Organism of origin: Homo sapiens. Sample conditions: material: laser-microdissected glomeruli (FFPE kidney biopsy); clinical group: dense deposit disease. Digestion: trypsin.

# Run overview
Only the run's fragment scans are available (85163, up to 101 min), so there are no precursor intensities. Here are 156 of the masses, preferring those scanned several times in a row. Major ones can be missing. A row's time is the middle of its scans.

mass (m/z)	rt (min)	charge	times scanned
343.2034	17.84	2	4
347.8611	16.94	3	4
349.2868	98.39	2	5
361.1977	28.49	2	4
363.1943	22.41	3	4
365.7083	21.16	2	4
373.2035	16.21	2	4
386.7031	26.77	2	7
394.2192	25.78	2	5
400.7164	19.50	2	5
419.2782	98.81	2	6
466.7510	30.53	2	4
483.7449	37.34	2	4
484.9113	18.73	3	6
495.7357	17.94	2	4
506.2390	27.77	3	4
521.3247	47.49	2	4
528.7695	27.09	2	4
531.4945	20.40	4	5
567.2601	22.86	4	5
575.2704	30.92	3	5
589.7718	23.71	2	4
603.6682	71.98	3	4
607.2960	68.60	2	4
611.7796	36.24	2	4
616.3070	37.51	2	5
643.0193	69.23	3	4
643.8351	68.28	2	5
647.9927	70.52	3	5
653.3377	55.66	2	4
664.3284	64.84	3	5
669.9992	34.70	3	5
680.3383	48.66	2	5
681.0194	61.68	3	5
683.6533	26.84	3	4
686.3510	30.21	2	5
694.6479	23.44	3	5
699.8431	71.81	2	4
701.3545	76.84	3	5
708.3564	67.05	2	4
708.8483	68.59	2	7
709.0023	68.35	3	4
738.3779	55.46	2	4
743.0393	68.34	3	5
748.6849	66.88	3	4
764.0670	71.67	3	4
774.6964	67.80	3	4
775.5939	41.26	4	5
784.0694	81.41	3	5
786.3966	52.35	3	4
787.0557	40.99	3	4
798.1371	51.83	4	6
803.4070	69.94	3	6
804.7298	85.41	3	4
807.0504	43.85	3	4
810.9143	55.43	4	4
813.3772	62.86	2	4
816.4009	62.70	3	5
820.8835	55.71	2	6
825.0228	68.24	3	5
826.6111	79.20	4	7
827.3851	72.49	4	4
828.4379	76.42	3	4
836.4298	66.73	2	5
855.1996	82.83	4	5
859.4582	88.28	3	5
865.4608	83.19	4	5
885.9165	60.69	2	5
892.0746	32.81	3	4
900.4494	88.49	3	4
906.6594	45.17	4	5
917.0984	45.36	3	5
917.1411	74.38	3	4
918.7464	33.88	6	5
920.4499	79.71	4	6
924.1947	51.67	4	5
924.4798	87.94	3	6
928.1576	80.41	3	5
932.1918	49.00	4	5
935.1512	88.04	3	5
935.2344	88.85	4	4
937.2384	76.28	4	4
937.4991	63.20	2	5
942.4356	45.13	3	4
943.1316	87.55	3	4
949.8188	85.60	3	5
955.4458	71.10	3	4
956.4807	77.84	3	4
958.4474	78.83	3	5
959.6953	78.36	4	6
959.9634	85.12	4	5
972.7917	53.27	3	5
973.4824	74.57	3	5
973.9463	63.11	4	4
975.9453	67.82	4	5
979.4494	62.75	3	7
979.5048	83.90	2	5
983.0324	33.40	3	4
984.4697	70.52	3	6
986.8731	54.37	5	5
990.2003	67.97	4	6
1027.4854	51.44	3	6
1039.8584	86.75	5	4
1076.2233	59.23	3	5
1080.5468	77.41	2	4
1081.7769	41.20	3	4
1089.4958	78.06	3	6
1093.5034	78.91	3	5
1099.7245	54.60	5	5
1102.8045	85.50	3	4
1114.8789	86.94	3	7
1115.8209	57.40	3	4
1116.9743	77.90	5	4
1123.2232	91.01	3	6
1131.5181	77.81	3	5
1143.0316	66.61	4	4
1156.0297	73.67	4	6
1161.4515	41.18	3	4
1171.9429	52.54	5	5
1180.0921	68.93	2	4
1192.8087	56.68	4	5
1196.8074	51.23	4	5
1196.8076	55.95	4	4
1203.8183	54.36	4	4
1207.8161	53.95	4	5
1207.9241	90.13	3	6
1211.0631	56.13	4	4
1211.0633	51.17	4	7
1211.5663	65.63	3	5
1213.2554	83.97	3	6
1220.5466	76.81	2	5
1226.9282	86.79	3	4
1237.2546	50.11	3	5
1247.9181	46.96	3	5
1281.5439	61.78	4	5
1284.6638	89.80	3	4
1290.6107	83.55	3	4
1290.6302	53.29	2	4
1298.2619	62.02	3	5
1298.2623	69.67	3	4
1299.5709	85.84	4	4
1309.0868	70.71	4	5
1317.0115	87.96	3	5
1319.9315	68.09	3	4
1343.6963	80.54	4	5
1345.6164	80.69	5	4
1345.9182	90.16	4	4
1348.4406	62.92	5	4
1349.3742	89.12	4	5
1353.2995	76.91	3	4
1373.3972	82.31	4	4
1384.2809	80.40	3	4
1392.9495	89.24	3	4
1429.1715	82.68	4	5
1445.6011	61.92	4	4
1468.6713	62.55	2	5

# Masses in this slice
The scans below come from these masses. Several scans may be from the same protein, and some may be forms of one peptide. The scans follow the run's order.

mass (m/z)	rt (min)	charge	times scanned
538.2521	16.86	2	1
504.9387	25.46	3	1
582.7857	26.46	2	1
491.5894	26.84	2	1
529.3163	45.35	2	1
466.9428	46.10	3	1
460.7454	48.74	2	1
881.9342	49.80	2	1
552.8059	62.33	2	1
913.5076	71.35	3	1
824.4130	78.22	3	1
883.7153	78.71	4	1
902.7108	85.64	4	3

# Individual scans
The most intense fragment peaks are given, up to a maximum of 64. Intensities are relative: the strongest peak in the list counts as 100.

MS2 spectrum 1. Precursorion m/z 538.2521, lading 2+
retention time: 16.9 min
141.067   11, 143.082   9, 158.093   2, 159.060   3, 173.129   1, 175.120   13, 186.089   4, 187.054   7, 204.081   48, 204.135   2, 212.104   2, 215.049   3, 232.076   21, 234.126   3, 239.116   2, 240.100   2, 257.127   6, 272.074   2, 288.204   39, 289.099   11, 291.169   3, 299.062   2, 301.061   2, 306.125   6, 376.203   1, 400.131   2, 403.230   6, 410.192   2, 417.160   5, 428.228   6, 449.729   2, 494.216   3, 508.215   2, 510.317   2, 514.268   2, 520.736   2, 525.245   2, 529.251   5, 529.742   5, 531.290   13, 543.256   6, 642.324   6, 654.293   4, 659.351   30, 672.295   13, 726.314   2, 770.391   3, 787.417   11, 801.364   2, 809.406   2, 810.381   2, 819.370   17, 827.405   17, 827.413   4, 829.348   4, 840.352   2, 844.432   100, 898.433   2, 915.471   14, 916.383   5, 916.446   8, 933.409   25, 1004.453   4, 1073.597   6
Plausible peptides:
#1 C(cam)AGQQQDIR - firm, 99%
Peak identities:
141.067   11 <n/a>, 143.082   9 <n/a>, 158.093   2 <y1-NH3>, 159.060   3 <n/a>, 173.129   1 <n/a>, 175.120   13 <y1>, 186.089   4 <internal GQ>, 187.054   7 <n/a>, 204.081   48 <a2>, 204.135   2 <n/a>, 212.104   2 <n/a>, 215.049   3 <n/a>, 232.076   21 <b2>, 234.126   3 <n/a>, 239.116   2 <n/a>, 240.100   2 <n/a>, 257.127   6 <internal QQ>, 272.074   2 <n/a>, 288.204   39 <y2>, 289.099   11 <b3>, 291.169   3 <n/a>, 299.062   2 <n/a>, 301.061   2 <n/a>, 306.125   6 <n/a>, 376.203   1 <n/a>, 400.131   2 <b4-NH3>, 403.230   6 <y3>, 410.192   2 <n/a>, 417.160   5 <b4>, 428.228   6 <n/a>, 449.729   2 <y8-NH3^2>, 494.216   3 <n/a>, 508.215   2 <n/a>, 510.317   2 <n/a>, 514.268   2 <y4-NH3>, 520.736   2 <n/a>, 525.245   2 <n/a>, 529.251   5 <precursor-H2O^2>, 529.742   5 <precursor-NH3^2>, 531.290   13 <y4>, 543.256   6 <n/a>, 642.324   6 <y5-NH3>, 654.293   4 <n/a>, 659.351   30 <y5>, 672.295   13 <n/a>, 726.314   2 <n/a>, 770.391   3 <y6-NH3>, 787.417   11 <y6>, 801.364   2 <n/a>, 809.406   2 <n/a>, 810.381   2 <n/a>, 819.370   17 <n/a>, 827.405   17 <y7-NH3>, 827.413   4 <n/a>, 829.348   4 <n/a>, 840.352   2 <n/a>, 844.432   100 <y7>, 898.433   2 <n/a>, 915.471   14 <y8>, 916.383   5 <n/a>, 916.446   8 <n/a>, 933.409   25 <n/a>, 1004.453   4 <n/a>, 1073.597   6 <n/a>

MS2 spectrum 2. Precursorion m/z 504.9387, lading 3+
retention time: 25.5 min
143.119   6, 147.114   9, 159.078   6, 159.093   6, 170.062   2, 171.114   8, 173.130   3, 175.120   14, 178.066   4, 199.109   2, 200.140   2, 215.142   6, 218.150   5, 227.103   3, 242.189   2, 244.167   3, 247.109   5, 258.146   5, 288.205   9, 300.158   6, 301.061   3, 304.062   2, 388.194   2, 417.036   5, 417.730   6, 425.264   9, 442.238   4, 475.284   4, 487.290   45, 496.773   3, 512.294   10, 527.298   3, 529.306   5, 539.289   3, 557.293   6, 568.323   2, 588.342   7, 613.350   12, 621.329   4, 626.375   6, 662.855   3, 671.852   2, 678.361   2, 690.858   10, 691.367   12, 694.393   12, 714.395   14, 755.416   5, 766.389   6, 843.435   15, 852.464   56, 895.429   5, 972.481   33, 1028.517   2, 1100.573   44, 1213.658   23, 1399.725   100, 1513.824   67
Plausible peptides:
#1 IGEIKEETTSHLR - firm, 99%
Peak identities:
143.119   6 <a2>, 147.114   9 <n/a>, 159.078   6 <n/a>, 159.093   6 <n/a>, 170.062   2 <n/a>, 171.114   8 <b2>, 173.130   3 <n/a>, 175.120   14 <y1>, 178.066   4 <n/a>, 199.109   2 <n/a>, 200.140   2 <n/a>, 215.142   6 <n/a>, 218.150   5 <n/a>, 227.103   3 <n/a>, 242.189   2 <internal IK>, 244.167   3 <n/a>, 247.109   5 <n/a>, 258.146   5 <internal KE>, 288.205   9 <y2>, 300.158   6 <b3>, 301.061   3 <n/a>, 304.062   2 <n/a>, 388.194   2 <n/a>, 417.036   5 <n/a>, 417.730   6 <n/a>, 425.264   9 <y3>, 442.238   4 <n/a>, 475.284   4 <n/a>, 487.290   45 <n/a>, 496.773   3 <n/a>, 512.294   10 <y4>, 527.298   3 <n/a>, 529.306   5 <n/a>, 539.289   3 <n/a>, 557.293   6 <n/a>, 568.323   2 <n/a>, 588.342   7 <n/a>, 613.350   12 <y5>, 621.329   4 <n/a>, 626.375   6 <n/a>, 662.855   3 <y11-H2O^2>, 671.852   2 <y11^2>, 678.361   2 <n/a>, 690.858   10 <n/a>, 691.367   12 <y12-H2O^2>, 694.393   12 <n/a>, 714.395   14 <y6>, 755.416   5 <n/a>, 766.389   6 <n/a>, 843.435   15 <y7>, 852.464   56 <n/a>, 895.429   5 <n/a>, 972.481   33 <y8>, 1028.517   2 <n/a>, 1100.573   44 <y9>, 1213.658   23 <y10>, 1399.725   100 <y12>, 1513.824   67 <n/a>

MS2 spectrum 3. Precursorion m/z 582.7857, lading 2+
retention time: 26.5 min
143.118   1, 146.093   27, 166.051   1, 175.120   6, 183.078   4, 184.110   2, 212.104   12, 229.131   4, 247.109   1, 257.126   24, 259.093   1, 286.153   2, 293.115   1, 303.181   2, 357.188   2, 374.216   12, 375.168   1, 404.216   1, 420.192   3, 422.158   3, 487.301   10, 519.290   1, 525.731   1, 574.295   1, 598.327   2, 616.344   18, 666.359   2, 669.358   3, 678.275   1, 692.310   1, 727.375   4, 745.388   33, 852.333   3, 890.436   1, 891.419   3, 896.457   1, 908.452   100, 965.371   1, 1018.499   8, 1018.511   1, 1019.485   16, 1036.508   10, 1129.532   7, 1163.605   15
Plausible peptides:
#1 (cam)-AQYEEIAQR - good, 85%
Peak identities:
143.118   1 <n/a>, 146.093   27 <n/a>, 166.051   1 <n/a>, 175.120   6 <y1>, 183.078   4 <n/a>, 184.110   2 <n/a>, 212.104   12 <n/a>, 229.131   4 <a2>, 247.109   1 <n/a>, 257.126   24 <b2>, 259.093   1 <internal EE>, 286.153   2 <y2-NH3>, 293.115   1 <internal YE>, 303.181   2 <y2>, 357.188   2 <y3-NH3>, 374.216   12 <y3>, 375.168   1 <n/a>, 404.216   1 <n/a>, 420.192   3 <b3>, 422.158   3 <internal YEE>, 487.301   10 <y4>, 519.290   1 <n/a>, 525.731   1 <n/a>, 574.295   1 <n/a>, 598.327   2 <n/a>, 616.344   18 <y5>, 666.359   2 <n/a>, 669.358   3 <n/a>, 678.275   1 <b5>, 692.310   1 <n/a>, 727.375   4 <y6-H2O>, 745.388   33 <y6>, 852.333   3 <n/a>, 890.436   1 <y7-H2O>, 891.419   3 <y7-NH3>, 896.457   1 <n/a>, 908.452   100 <y7>, 965.371   1 <n/a>, 1018.499   8 <y8-H2O>, 1018.511   1 <n/a>, 1019.485   16 <y8-NH3>, 1036.508   10 <y8>, 1129.532   7 <n/a>, 1163.605   15 <n/a>

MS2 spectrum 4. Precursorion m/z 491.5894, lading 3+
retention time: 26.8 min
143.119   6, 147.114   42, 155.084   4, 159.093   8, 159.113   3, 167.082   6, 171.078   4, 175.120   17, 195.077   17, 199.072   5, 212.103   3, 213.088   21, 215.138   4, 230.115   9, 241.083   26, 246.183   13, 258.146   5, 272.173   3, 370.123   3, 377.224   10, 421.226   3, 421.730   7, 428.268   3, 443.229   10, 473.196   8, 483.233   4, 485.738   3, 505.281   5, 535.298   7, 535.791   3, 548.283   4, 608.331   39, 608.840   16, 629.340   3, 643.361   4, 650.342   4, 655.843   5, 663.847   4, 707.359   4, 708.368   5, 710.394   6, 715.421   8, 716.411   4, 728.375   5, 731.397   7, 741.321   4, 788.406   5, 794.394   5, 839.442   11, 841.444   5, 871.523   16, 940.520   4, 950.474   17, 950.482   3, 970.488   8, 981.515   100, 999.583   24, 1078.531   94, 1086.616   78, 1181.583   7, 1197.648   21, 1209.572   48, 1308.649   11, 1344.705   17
Plausible peptides:
#1 QEESQRPIQMVK - firm, 99%
Peak identities:
143.119   6 <n/a>, 147.114   42 <y1>, 155.084   4 <n/a>, 159.093   8 <n/a>, 159.113   3 <n/a>, 167.082   6 <n/a>, 171.078   4 <n/a>, 175.120   17 <n/a>, 195.077   17 <n/a>, 199.072   5 <n/a>, 212.103   3 <n/a>, 213.088   21 <n/a>, 215.138   4 <n/a>, 230.115   9 <a2>, 241.083   26 <b2-NH3>, 246.183   13 <y2>, 258.146   5 <n/a>, 272.173   3 <n/a>, 370.123   3 <b3-NH3>, 377.224   10 <y3>, 421.226   3 <n/a>, 421.730   7 <n/a>, 428.268   3 <n/a>, 443.229   10 <n/a>, 473.196   8 <n/a>, 483.233   4 <n/a>, 485.738   3 <n/a>, 505.281   5 <y4>, 535.298   7 <y9-NH3^2>, 535.791   3 <n/a>, 548.283   4 <n/a>, 608.331   39 <y10^2>, 608.840   16 <n/a>, 629.340   3 <n/a>, 643.361   4 <n/a>, 650.342   4 <n/a>, 655.843   5 <n/a>, 663.847   4 <y11-H2O^2>, 707.359   4 <n/a>, 708.368   5 <n/a>, 710.394   6 <n/a>, 715.421   8 <y6>, 716.411   4 <n/a>, 728.375   5 <n/a>, 731.397   7 <n/a>, 741.321   4 <b6-NH3>, 788.406   5 <n/a>, 794.394   5 <n/a>, 839.442   11 <n/a>, 841.444   5 <n/a>, 871.523   16 <y7>, 940.520   4 <n/a>, 950.474   17 <b8-H2O>, 950.482   3 <n/a>, 970.488   8 <n/a>, 981.515   100 <n/a>, 999.583   24 <y8>, 1078.531   94 <b9-H2O>, 1086.616   78 <y9>, 1181.583   7 <n/a>, 1197.648   21 <y10-H2O>, 1209.572   48 <b10-H2O>, 1308.649   11 <b11-H2O>, 1344.705   17 <y11>

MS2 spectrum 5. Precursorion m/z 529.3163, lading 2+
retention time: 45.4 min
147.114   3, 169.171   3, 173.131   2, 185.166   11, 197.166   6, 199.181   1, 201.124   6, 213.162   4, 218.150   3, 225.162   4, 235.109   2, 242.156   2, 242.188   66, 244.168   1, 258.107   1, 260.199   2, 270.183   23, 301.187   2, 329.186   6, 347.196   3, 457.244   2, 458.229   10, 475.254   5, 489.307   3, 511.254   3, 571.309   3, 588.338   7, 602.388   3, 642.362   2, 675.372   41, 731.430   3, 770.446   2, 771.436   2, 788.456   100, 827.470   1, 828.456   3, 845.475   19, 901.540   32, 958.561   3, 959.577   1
Plausible peptides:
#1 VLNELTQLK - good, 90%
Peak identities:
147.114   3 <y1>, 169.171   3 <n/a>, 173.131   2 <n/a>, 185.166   11 <a2>, 197.166   6 <n/a>, 199.181   1 <n/a>, 201.124   6 <n/a>, 213.162   4 <b2>, 218.150   3 <n/a>, 225.162   4 <n/a>, 235.109   2 <n/a>, 242.156   2 <n/a>, 242.188   66 <y2-H2O>, 244.168   1 <n/a>, 258.107   1 <n/a>, 260.199   2 <y2>, 270.183   23 <n/a>, 301.187   2 <n/a>, 329.186   6 <n/a>, 347.196   3 <n/a>, 457.244   2 <n/a>, 458.229   10 <n/a>, 475.254   5 <n/a>, 489.307   3 <y4>, 511.254   3 <n/a>, 571.309   3 <n/a>, 588.338   7 <n/a>, 602.388   3 <y5>, 642.362   2 <n/a>, 675.372   41 <n/a>, 731.430   3 <y6>, 770.446   2 <n/a>, 771.436   2 <n/a>, 788.456   100 <n/a>, 827.470   1 <y7-H2O>, 828.456   3 <y7-NH3>, 845.475   19 <y7>, 901.540   32 <n/a>, 958.561   3 <y8>, 959.577   1 <n/a>

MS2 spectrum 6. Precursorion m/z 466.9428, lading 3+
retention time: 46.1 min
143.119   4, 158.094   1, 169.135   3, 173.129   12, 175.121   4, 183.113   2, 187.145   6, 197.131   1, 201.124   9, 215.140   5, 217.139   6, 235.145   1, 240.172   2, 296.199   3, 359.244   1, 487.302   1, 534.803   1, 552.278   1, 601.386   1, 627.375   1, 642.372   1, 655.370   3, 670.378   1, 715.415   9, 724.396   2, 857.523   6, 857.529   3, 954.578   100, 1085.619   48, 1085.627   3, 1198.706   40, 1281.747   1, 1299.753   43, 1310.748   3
Plausible peptides:
#1 VTIMPK(me)DIQLAR - good, 90%
Peak identities:
143.119   4 <n/a>, 158.094   1 <y1-NH3>, 169.135   3 <n/a>, 173.129   12 <a2>, 175.121   4 <y1>, 183.113   2 <b2-H2O>, 187.145   6 <internal TI-CO>, 197.131   1 <internal TI-H2O>, 201.124   9 <b2>, 215.140   5 <internal TI>, 217.139   6 <n/a>, 235.145   1 <n/a>, 240.172   2 <internal PK(me)>, 296.199   3 <b3-H2O>, 359.244   1 <y3>, 487.302   1 <y4>, 534.803   1 <y9-NH3^2>, 552.278   1 <n/a>, 601.386   1 <n/a>, 627.375   1 <n/a>, 642.372   1 <n/a>, 655.370   3 <n/a>, 670.378   1 <n/a>, 715.415   9 <y6>, 724.396   2 <n/a>, 857.523   6 <y7>, 857.529   3 <n/a>, 954.578   100 <y8>, 1085.619   48 <y9>, 1085.627   3 <n/a>, 1198.706   40 <y10>, 1281.747   1 <y11-H2O>, 1299.753   43 <y11>, 1310.748   3 <n/a>

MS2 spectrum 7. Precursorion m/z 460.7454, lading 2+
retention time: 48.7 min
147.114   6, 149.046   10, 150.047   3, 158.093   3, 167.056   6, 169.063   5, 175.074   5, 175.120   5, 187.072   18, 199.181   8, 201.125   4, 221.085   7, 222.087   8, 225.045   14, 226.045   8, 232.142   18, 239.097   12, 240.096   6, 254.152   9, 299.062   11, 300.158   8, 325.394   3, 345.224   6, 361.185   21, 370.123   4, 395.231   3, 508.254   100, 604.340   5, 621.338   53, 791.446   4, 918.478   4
Plausible peptides:
#1 EGLLFEGR - firm, 99%
Peak identities:
147.114   6 <n/a>, 149.046   10 <n/a>, 150.047   3 <n/a>, 158.093   3 <y1-NH3>, 167.056   6 <n/a>, 169.063   5 <b2-H2O>, 175.074   5 <n/a>, 175.120   5 <y1>, 187.072   18 <b2>, 199.181   8 <n/a>, 201.125   4 <n/a>, 221.085   7 <n/a>, 222.087   8 <n/a>, 225.045   14 <n/a>, 226.045   8 <n/a>, 232.142   18 <y2>, 239.097   12 <n/a>, 240.096   6 <n/a>, 254.152   9 <n/a>, 299.062   11 <n/a>, 300.158   8 <b3>, 325.394   3 <n/a>, 345.224   6 <n/a>, 361.185   21 <y3>, 370.123   4 <n/a>, 395.231   3 <b4-H2O>, 508.254   100 <y4>, 604.340   5 <n/a>, 621.338   53 <y5>, 791.446   4 <y7>, 918.478   4 <n/a>

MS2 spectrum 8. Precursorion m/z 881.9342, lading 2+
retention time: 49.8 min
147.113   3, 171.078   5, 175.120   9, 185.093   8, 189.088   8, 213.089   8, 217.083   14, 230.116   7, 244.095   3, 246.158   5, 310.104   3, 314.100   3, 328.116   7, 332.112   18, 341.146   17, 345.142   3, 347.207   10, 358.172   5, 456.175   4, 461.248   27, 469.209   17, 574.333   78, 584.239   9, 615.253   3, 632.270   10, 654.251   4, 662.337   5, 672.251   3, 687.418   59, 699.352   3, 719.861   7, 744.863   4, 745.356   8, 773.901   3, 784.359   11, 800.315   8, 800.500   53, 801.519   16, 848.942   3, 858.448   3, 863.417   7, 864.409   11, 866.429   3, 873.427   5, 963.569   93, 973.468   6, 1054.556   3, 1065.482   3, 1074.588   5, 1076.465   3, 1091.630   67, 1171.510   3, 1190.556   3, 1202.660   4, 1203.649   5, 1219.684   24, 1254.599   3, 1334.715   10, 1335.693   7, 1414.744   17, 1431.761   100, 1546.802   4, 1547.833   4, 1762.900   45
Plausible peptides:
#1 SEDPDQQYLILNTAR - firm, 99%
Peak identities:
147.113   3 <n/a>, 171.078   5 <n/a>, 175.120   9 <y1>, 185.093   8 <internal DP-CO>, 189.088   8 <a2>, 213.089   8 <internal DP>, 217.083   14 <b2>, 230.116   7 <n/a>, 244.095   3 <internal DQ>, 246.158   5 <y2>, 310.104   3 <n/a>, 314.100   3 <b3-H2O>, 328.116   7 <internal DPD>, 332.112   18 <b3>, 341.146   17 <internal PDQ>, 345.142   3 <n/a>, 347.207   10 <y3>, 358.172   5 <n/a>, 456.175   4 <internal DPDQ>, 461.248   27 <y4>, 469.209   17 <internal PDQQ>, 574.333   78 <y5>, 584.239   9 <n/a>, 615.253   3 <n/a>, 632.270   10 <internal PDQQY>, 654.251   4 <n/a>, 662.337   5 <n/a>, 672.251   3 <b6>, 687.418   59 <y6>, 699.352   3 <n/a>, 719.861   7 <n/a>, 744.863   4 <n/a>, 745.356   8 <internal PDQQYL>, 773.901   3 <y13^2>, 784.359   11 <n/a>, 800.315   8 <b7>, 800.500   53 <y7>, 801.519   16 <n/a>, 848.942   3 <n/a>, 858.448   3 <n/a>, 863.417   7 <n/a>, 864.409   11 <n/a>, 866.429   3 <n/a>, 873.427   5 <precursor-NH3^2>, 963.569   93 <y8>, 973.468   6 <n/a>, 1054.556   3 <n/a>, 1065.482   3 <n/a>, 1074.588   5 <n/a>, 1076.465   3 <b9>, 1091.630   67 <y9>, 1171.510   3 <n/a>, 1190.556   3 <n/a>, 1202.660   4 <y10-NH3>, 1203.649   5 <n/a>, 1219.684   24 <y10>, 1254.599   3 <n/a>, 1334.715   10 <y11>, 1335.693   7 <n/a>, 1414.744   17 <y12-NH3>, 1431.761   100 <y12>, 1546.802   4 <y13>, 1547.833   4 <n/a>, 1762.900   45 <n/a>

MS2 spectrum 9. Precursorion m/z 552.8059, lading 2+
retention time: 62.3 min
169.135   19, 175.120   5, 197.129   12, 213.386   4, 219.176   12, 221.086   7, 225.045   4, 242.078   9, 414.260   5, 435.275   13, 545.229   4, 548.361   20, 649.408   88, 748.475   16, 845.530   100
Plausible peptides:
#1 GSDPVTIFLR - firm, 99%
Peak identities:
169.135   19 <internal PV-CO>, 175.120   5 <y1>, 197.129   12 <internal PV>, 213.386   4 <n/a>, 219.176   12 <n/a>, 221.086   7 <n/a>, 225.045   4 <n/a>, 242.078   9 <b3-H2O>, 414.260   5 <y7-H2O^2>, 435.275   13 <y3>, 545.229   4 <n/a>, 548.361   20 <y4>, 649.408   88 <y5>, 748.475   16 <y6>, 845.530   100 <y7>

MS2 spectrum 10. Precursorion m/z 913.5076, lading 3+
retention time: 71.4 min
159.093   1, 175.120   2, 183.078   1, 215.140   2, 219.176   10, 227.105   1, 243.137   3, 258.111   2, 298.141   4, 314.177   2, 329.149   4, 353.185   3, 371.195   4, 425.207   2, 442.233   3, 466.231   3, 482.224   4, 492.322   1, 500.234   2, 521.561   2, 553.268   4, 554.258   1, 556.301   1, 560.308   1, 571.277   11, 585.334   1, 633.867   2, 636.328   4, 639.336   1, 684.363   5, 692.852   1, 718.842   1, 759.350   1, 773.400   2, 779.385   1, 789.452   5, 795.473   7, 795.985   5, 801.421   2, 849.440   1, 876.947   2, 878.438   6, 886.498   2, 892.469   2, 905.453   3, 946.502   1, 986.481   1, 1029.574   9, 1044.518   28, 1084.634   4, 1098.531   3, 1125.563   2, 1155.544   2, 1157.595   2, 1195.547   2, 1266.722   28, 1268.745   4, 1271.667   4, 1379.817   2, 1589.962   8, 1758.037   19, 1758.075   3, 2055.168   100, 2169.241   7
Plausible peptides:
#1 ELQEALPEAPAPLLPHITATSLLGTR - good, 90%
Peak identities:
159.093   1 <n/a>, 175.120   2 <y1>, 183.078   1 <n/a>, 215.140   2 <a2>, 219.176   10 <n/a>, 227.105   1 <internal PE>, 243.137   3 <b2>, 258.111   2 <internal QE>, 298.141   4 <internal PEA>, 314.177   2 <n/a>, 329.149   4 <internal QEA>, 353.185   3 <b3-H2O>, 371.195   4 <b3>, 425.207   2 <n/a>, 442.233   3 <internal LQEA>, 466.231   3 <internal PEAPA>, 482.224   4 <b4-H2O>, 492.322   1 <internal PAPLL>, 500.234   2 <b4>, 521.561   2 <n/a>, 553.268   4 <b5-H2O>, 554.258   1 <b5-NH3>, 556.301   1 <n/a>, 560.308   1 <n/a>, 571.277   11 <b5>, 585.334   1 <y11^2>, 633.867   2 <y12^2>, 636.328   4 <n/a>, 639.336   1 <n/a>, 684.363   5 <b6>, 692.852   1 <n/a>, 718.842   1 <n/a>, 759.350   1 <n/a>, 773.400   2 <n/a>, 779.385   1 <n/a>, 789.452   5 <n/a>, 795.473   7 <y15^2>, 795.985   5 <n/a>, 801.421   2 <n/a>, 849.440   1 <n/a>, 876.947   2 <n/a>, 878.438   6 <n/a>, 886.498   2 <n/a>, 892.469   2 <n/a>, 905.453   3 <n/a>, 946.502   1 <n/a>, 986.481   1 <n/a>, 1029.574   9 <n/a>, 1044.518   28 <n/a>, 1084.634   4 <y21^2>, 1098.531   3 <n/a>, 1125.563   2 <n/a>, 1155.544   2 <n/a>, 1157.595   2 <n/a>, 1195.547   2 <n/a>, 1266.722   28 <y12>, 1268.745   4 <n/a>, 1271.667   4 <n/a>, 1379.817   2 <y13>, 1589.962   8 <y15>, 1758.037   19 <y17>, 1758.075   3 <n/a>, 2055.168   100 <y20>, 2169.241   7 <n/a>

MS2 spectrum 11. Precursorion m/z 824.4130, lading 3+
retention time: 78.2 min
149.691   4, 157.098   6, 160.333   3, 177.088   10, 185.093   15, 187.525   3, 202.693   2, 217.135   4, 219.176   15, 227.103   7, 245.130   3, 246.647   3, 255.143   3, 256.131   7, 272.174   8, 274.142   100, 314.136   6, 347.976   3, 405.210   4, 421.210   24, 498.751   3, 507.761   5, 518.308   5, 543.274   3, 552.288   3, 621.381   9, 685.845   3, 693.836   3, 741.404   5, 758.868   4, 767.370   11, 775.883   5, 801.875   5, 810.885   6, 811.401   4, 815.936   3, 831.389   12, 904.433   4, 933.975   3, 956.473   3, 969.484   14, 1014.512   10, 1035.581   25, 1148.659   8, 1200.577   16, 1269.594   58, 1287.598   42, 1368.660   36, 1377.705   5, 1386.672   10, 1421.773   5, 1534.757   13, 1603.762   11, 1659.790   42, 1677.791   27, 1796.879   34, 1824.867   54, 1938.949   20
Plausible peptides:
#1 K(me)GHIYQGSEADSVFSGFLIFPSA - fair, 80%
Peak identities:
149.691   4 <n/a>, 157.098   6 <internal PS-CO>, 160.333   3 <n/a>, 177.088   10 <y2>, 185.093   15 <internal PS>, 187.525   3 <n/a>, 202.693   2 <n/a>, 217.135   4 <b4-NH3^2>, 219.176   15 <n/a>, 227.103   7 <n/a>, 245.130   3 <internal FP>, 246.647   3 <n/a>, 255.143   3 <n/a>, 256.131   7 <y3-H2O>, 272.174   8 <n/a>, 274.142   100 <y3>, 314.136   6 <n/a>, 347.976   3 <n/a>, 405.210   4 <n/a>, 421.210   24 <y4>, 498.751   3 <b9-H2O^2>, 507.761   5 <b9^2>, 518.308   5 <n/a>, 543.274   3 <b10^2>, 552.288   3 <n/a>, 621.381   9 <n/a>, 685.845   3 <n/a>, 693.836   3 <b13^2>, 741.404   5 <b6>, 758.868   4 <b14-NH3^2>, 767.370   11 <b14^2>, 775.883   5 <n/a>, 801.875   5 <b15-H2O^2>, 810.885   6 <b15^2>, 811.401   4 <n/a>, 815.936   3 <n/a>, 831.389   12 <n/a>, 904.433   4 <b17-NH3^2>, 933.975   3 <n/a>, 956.473   3 <n/a>, 969.484   14 <b18^2>, 1014.512   10 <b9>, 1035.581   25 <n/a>, 1148.659   8 <n/a>, 1200.577   16 <b11>, 1269.594   58 <b12-H2O>, 1287.598   42 <b12>, 1368.660   36 <b13-H2O>, 1377.705   5 <n/a>, 1386.672   10 <b13>, 1421.773   5 <n/a>, 1534.757   13 <n/a>, 1603.762   11 <b15-NH3>, 1659.790   42 <b16-H2O>, 1677.791   27 <b16>, 1796.879   34 <a17>, 1824.867   54 <b17>, 1938.949   20 <n/a>

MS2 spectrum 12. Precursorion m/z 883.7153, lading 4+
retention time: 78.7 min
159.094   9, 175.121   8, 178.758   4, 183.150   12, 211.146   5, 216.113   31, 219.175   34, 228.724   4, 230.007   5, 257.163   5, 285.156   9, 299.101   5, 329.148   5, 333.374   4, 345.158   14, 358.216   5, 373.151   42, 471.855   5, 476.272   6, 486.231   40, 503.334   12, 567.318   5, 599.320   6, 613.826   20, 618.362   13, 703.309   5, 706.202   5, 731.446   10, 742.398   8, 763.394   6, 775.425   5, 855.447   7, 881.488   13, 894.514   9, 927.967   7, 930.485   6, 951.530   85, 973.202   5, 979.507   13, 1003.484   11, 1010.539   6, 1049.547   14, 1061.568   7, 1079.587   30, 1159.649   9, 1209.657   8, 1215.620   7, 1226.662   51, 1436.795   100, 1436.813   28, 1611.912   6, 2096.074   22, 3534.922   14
Plausible peptides:
#1 (cam)-WELLQQM(ox)NVGTRPINLEPIFQGYIDSLKR - speculative, 25%
#2 (cam)-WELLQQMNVGTRP(ox)INLEPIFQGYIDSLKR - speculative, 15%
Localization is not certain.
Peak identities for the leading candidate:
159.094   9 <W immonium>, 175.121   8 <y1>, 178.758   4 <n/a>, 183.150   12 <internal PI-CO>, 211.146   5 <internal PI>, 216.113   31 <a1>, 219.175   34 <n/a>, 228.724   4 <n/a>, 230.007   5 <n/a>, 257.163   5 <n/a>, 285.156   9 <n/a>, 299.101   5 <n/a>, 329.148   5 <n/a>, 333.374   4 <n/a>, 345.158   14 <a2>, 358.216   5 <internal PIF>, 373.151   42 <b2>, 471.855   5 <n/a>, 476.272   6 <y8^2>, 486.231   40 <b3>, 503.334   12 <y4>, 567.318   5 <internal PINLE>, 599.320   6 <b4>, 613.826   20 <y10^2>, 618.362   13 <y5>, 703.309   5 <n/a>, 706.202   5 <n/a>, 731.446   10 <y6>, 742.398   8 <n/a>, 763.394   6 <n/a>, 775.425   5 <n/a>, 855.447   7 <b6>, 881.488   13 <n/a>, 894.514   9 <y7>, 927.967   7 <n/a>, 930.485   6 <n/a>, 951.530   85 <y8>, 973.202   5 <n/a>, 979.507   13 <n/a>, 1003.484   11 <n/a>, 1010.539   6 <n/a>, 1049.547   14 <n/a>, 1061.568   7 <y9-H2O>, 1079.587   30 <y9>, 1159.649   9 <n/a>, 1209.657   8 <y10-NH3>, 1215.620   7 <n/a>, 1226.662   51 <y10>, 1436.795   100 <y12>, 1436.813   28 <n/a>, 1611.912   6 <n/a>, 2096.074   22 <b17>, 3534.922   14 <n/a>

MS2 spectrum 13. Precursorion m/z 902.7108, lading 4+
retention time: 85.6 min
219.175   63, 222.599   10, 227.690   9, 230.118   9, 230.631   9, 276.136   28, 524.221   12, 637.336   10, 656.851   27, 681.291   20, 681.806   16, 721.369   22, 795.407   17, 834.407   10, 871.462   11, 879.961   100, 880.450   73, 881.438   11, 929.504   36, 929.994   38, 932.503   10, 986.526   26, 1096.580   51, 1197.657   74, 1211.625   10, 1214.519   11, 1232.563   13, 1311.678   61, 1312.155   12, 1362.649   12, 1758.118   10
Plausible peptides:
#1 FQSAAIGALQEASEAYLVGLFEDTNLC(pam)AIHAKR - speculative, 35%
Peak identities:
219.175   63 <n/a>, 222.599   10 <n/a>, 227.690   9 <n/a>, 230.118   9 <internal SAA>, 230.631   9 <n/a>, 276.136   28 <b2>, 524.221   12 <n/a>, 637.336   10 <n/a>, 656.851   27 <y11^2>, 681.291   20 <n/a>, 681.806   16 <n/a>, 721.369   22 <y12^2>, 795.407   17 <n/a>, 834.407   10 <n/a>, 871.462   11 <n/a>, 879.961   100 <y15^2>, 880.450   73 <n/a>, 881.438   11 <n/a>, 929.504   36 <y16^2>, 929.994   38 <n/a>, 932.503   10 <n/a>, 986.526   26 <n/a>, 1096.580   51 <n/a>, 1197.657   74 <y10>, 1211.625   10 <n/a>, 1214.519   11 <n/a>, 1232.563   13 <n/a>, 1311.678   61 <n/a>, 1312.155   12 <n/a>, 1362.649   12 <n/a>, 1758.118   10 <n/a>

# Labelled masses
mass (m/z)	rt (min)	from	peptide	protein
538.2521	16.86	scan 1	C(cam)AGQQQDIR	CFP
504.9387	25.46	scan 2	IGEIKEETTSHLR	a variant or close relative of KNG1
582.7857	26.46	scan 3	(cam)-AQYEEIAQR	KRT2 (or a close relative), a contaminant
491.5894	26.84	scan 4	QEESQRPIQMVK	EHD3
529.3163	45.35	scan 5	VLNELTQLK	-
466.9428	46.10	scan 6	VTIMPK(me)DIQLAR	H3-3A (or a close relative)
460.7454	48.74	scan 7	EGLLFEGR	HK1
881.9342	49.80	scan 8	SEDPDQQYLILNTAR	VPS35
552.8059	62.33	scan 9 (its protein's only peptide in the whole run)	GSDPVTIFLR	VSIG4 (rests on one peptide)
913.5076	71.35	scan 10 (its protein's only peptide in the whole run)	ELQEALPEAPAPLLPHITATSLLGTR	BCL2L13 (rests on one peptide)
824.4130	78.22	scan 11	K(me)GHIYQGSEADSVFSGFLIFPSA (uncertain)	C1QA, if the peptide is right
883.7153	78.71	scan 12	(cam)-WELLQQM(ox)NVGTRPINLEPIFQGYIDSLKR (only a guess)	KRT2 (or a close relative), a contaminant, if the peptide is right
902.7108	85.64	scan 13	FQSAAIGALQEASEAYLVGLFEDTNLC(pam)AIHAKR (only a guess)	H3-3A, if the peptide is right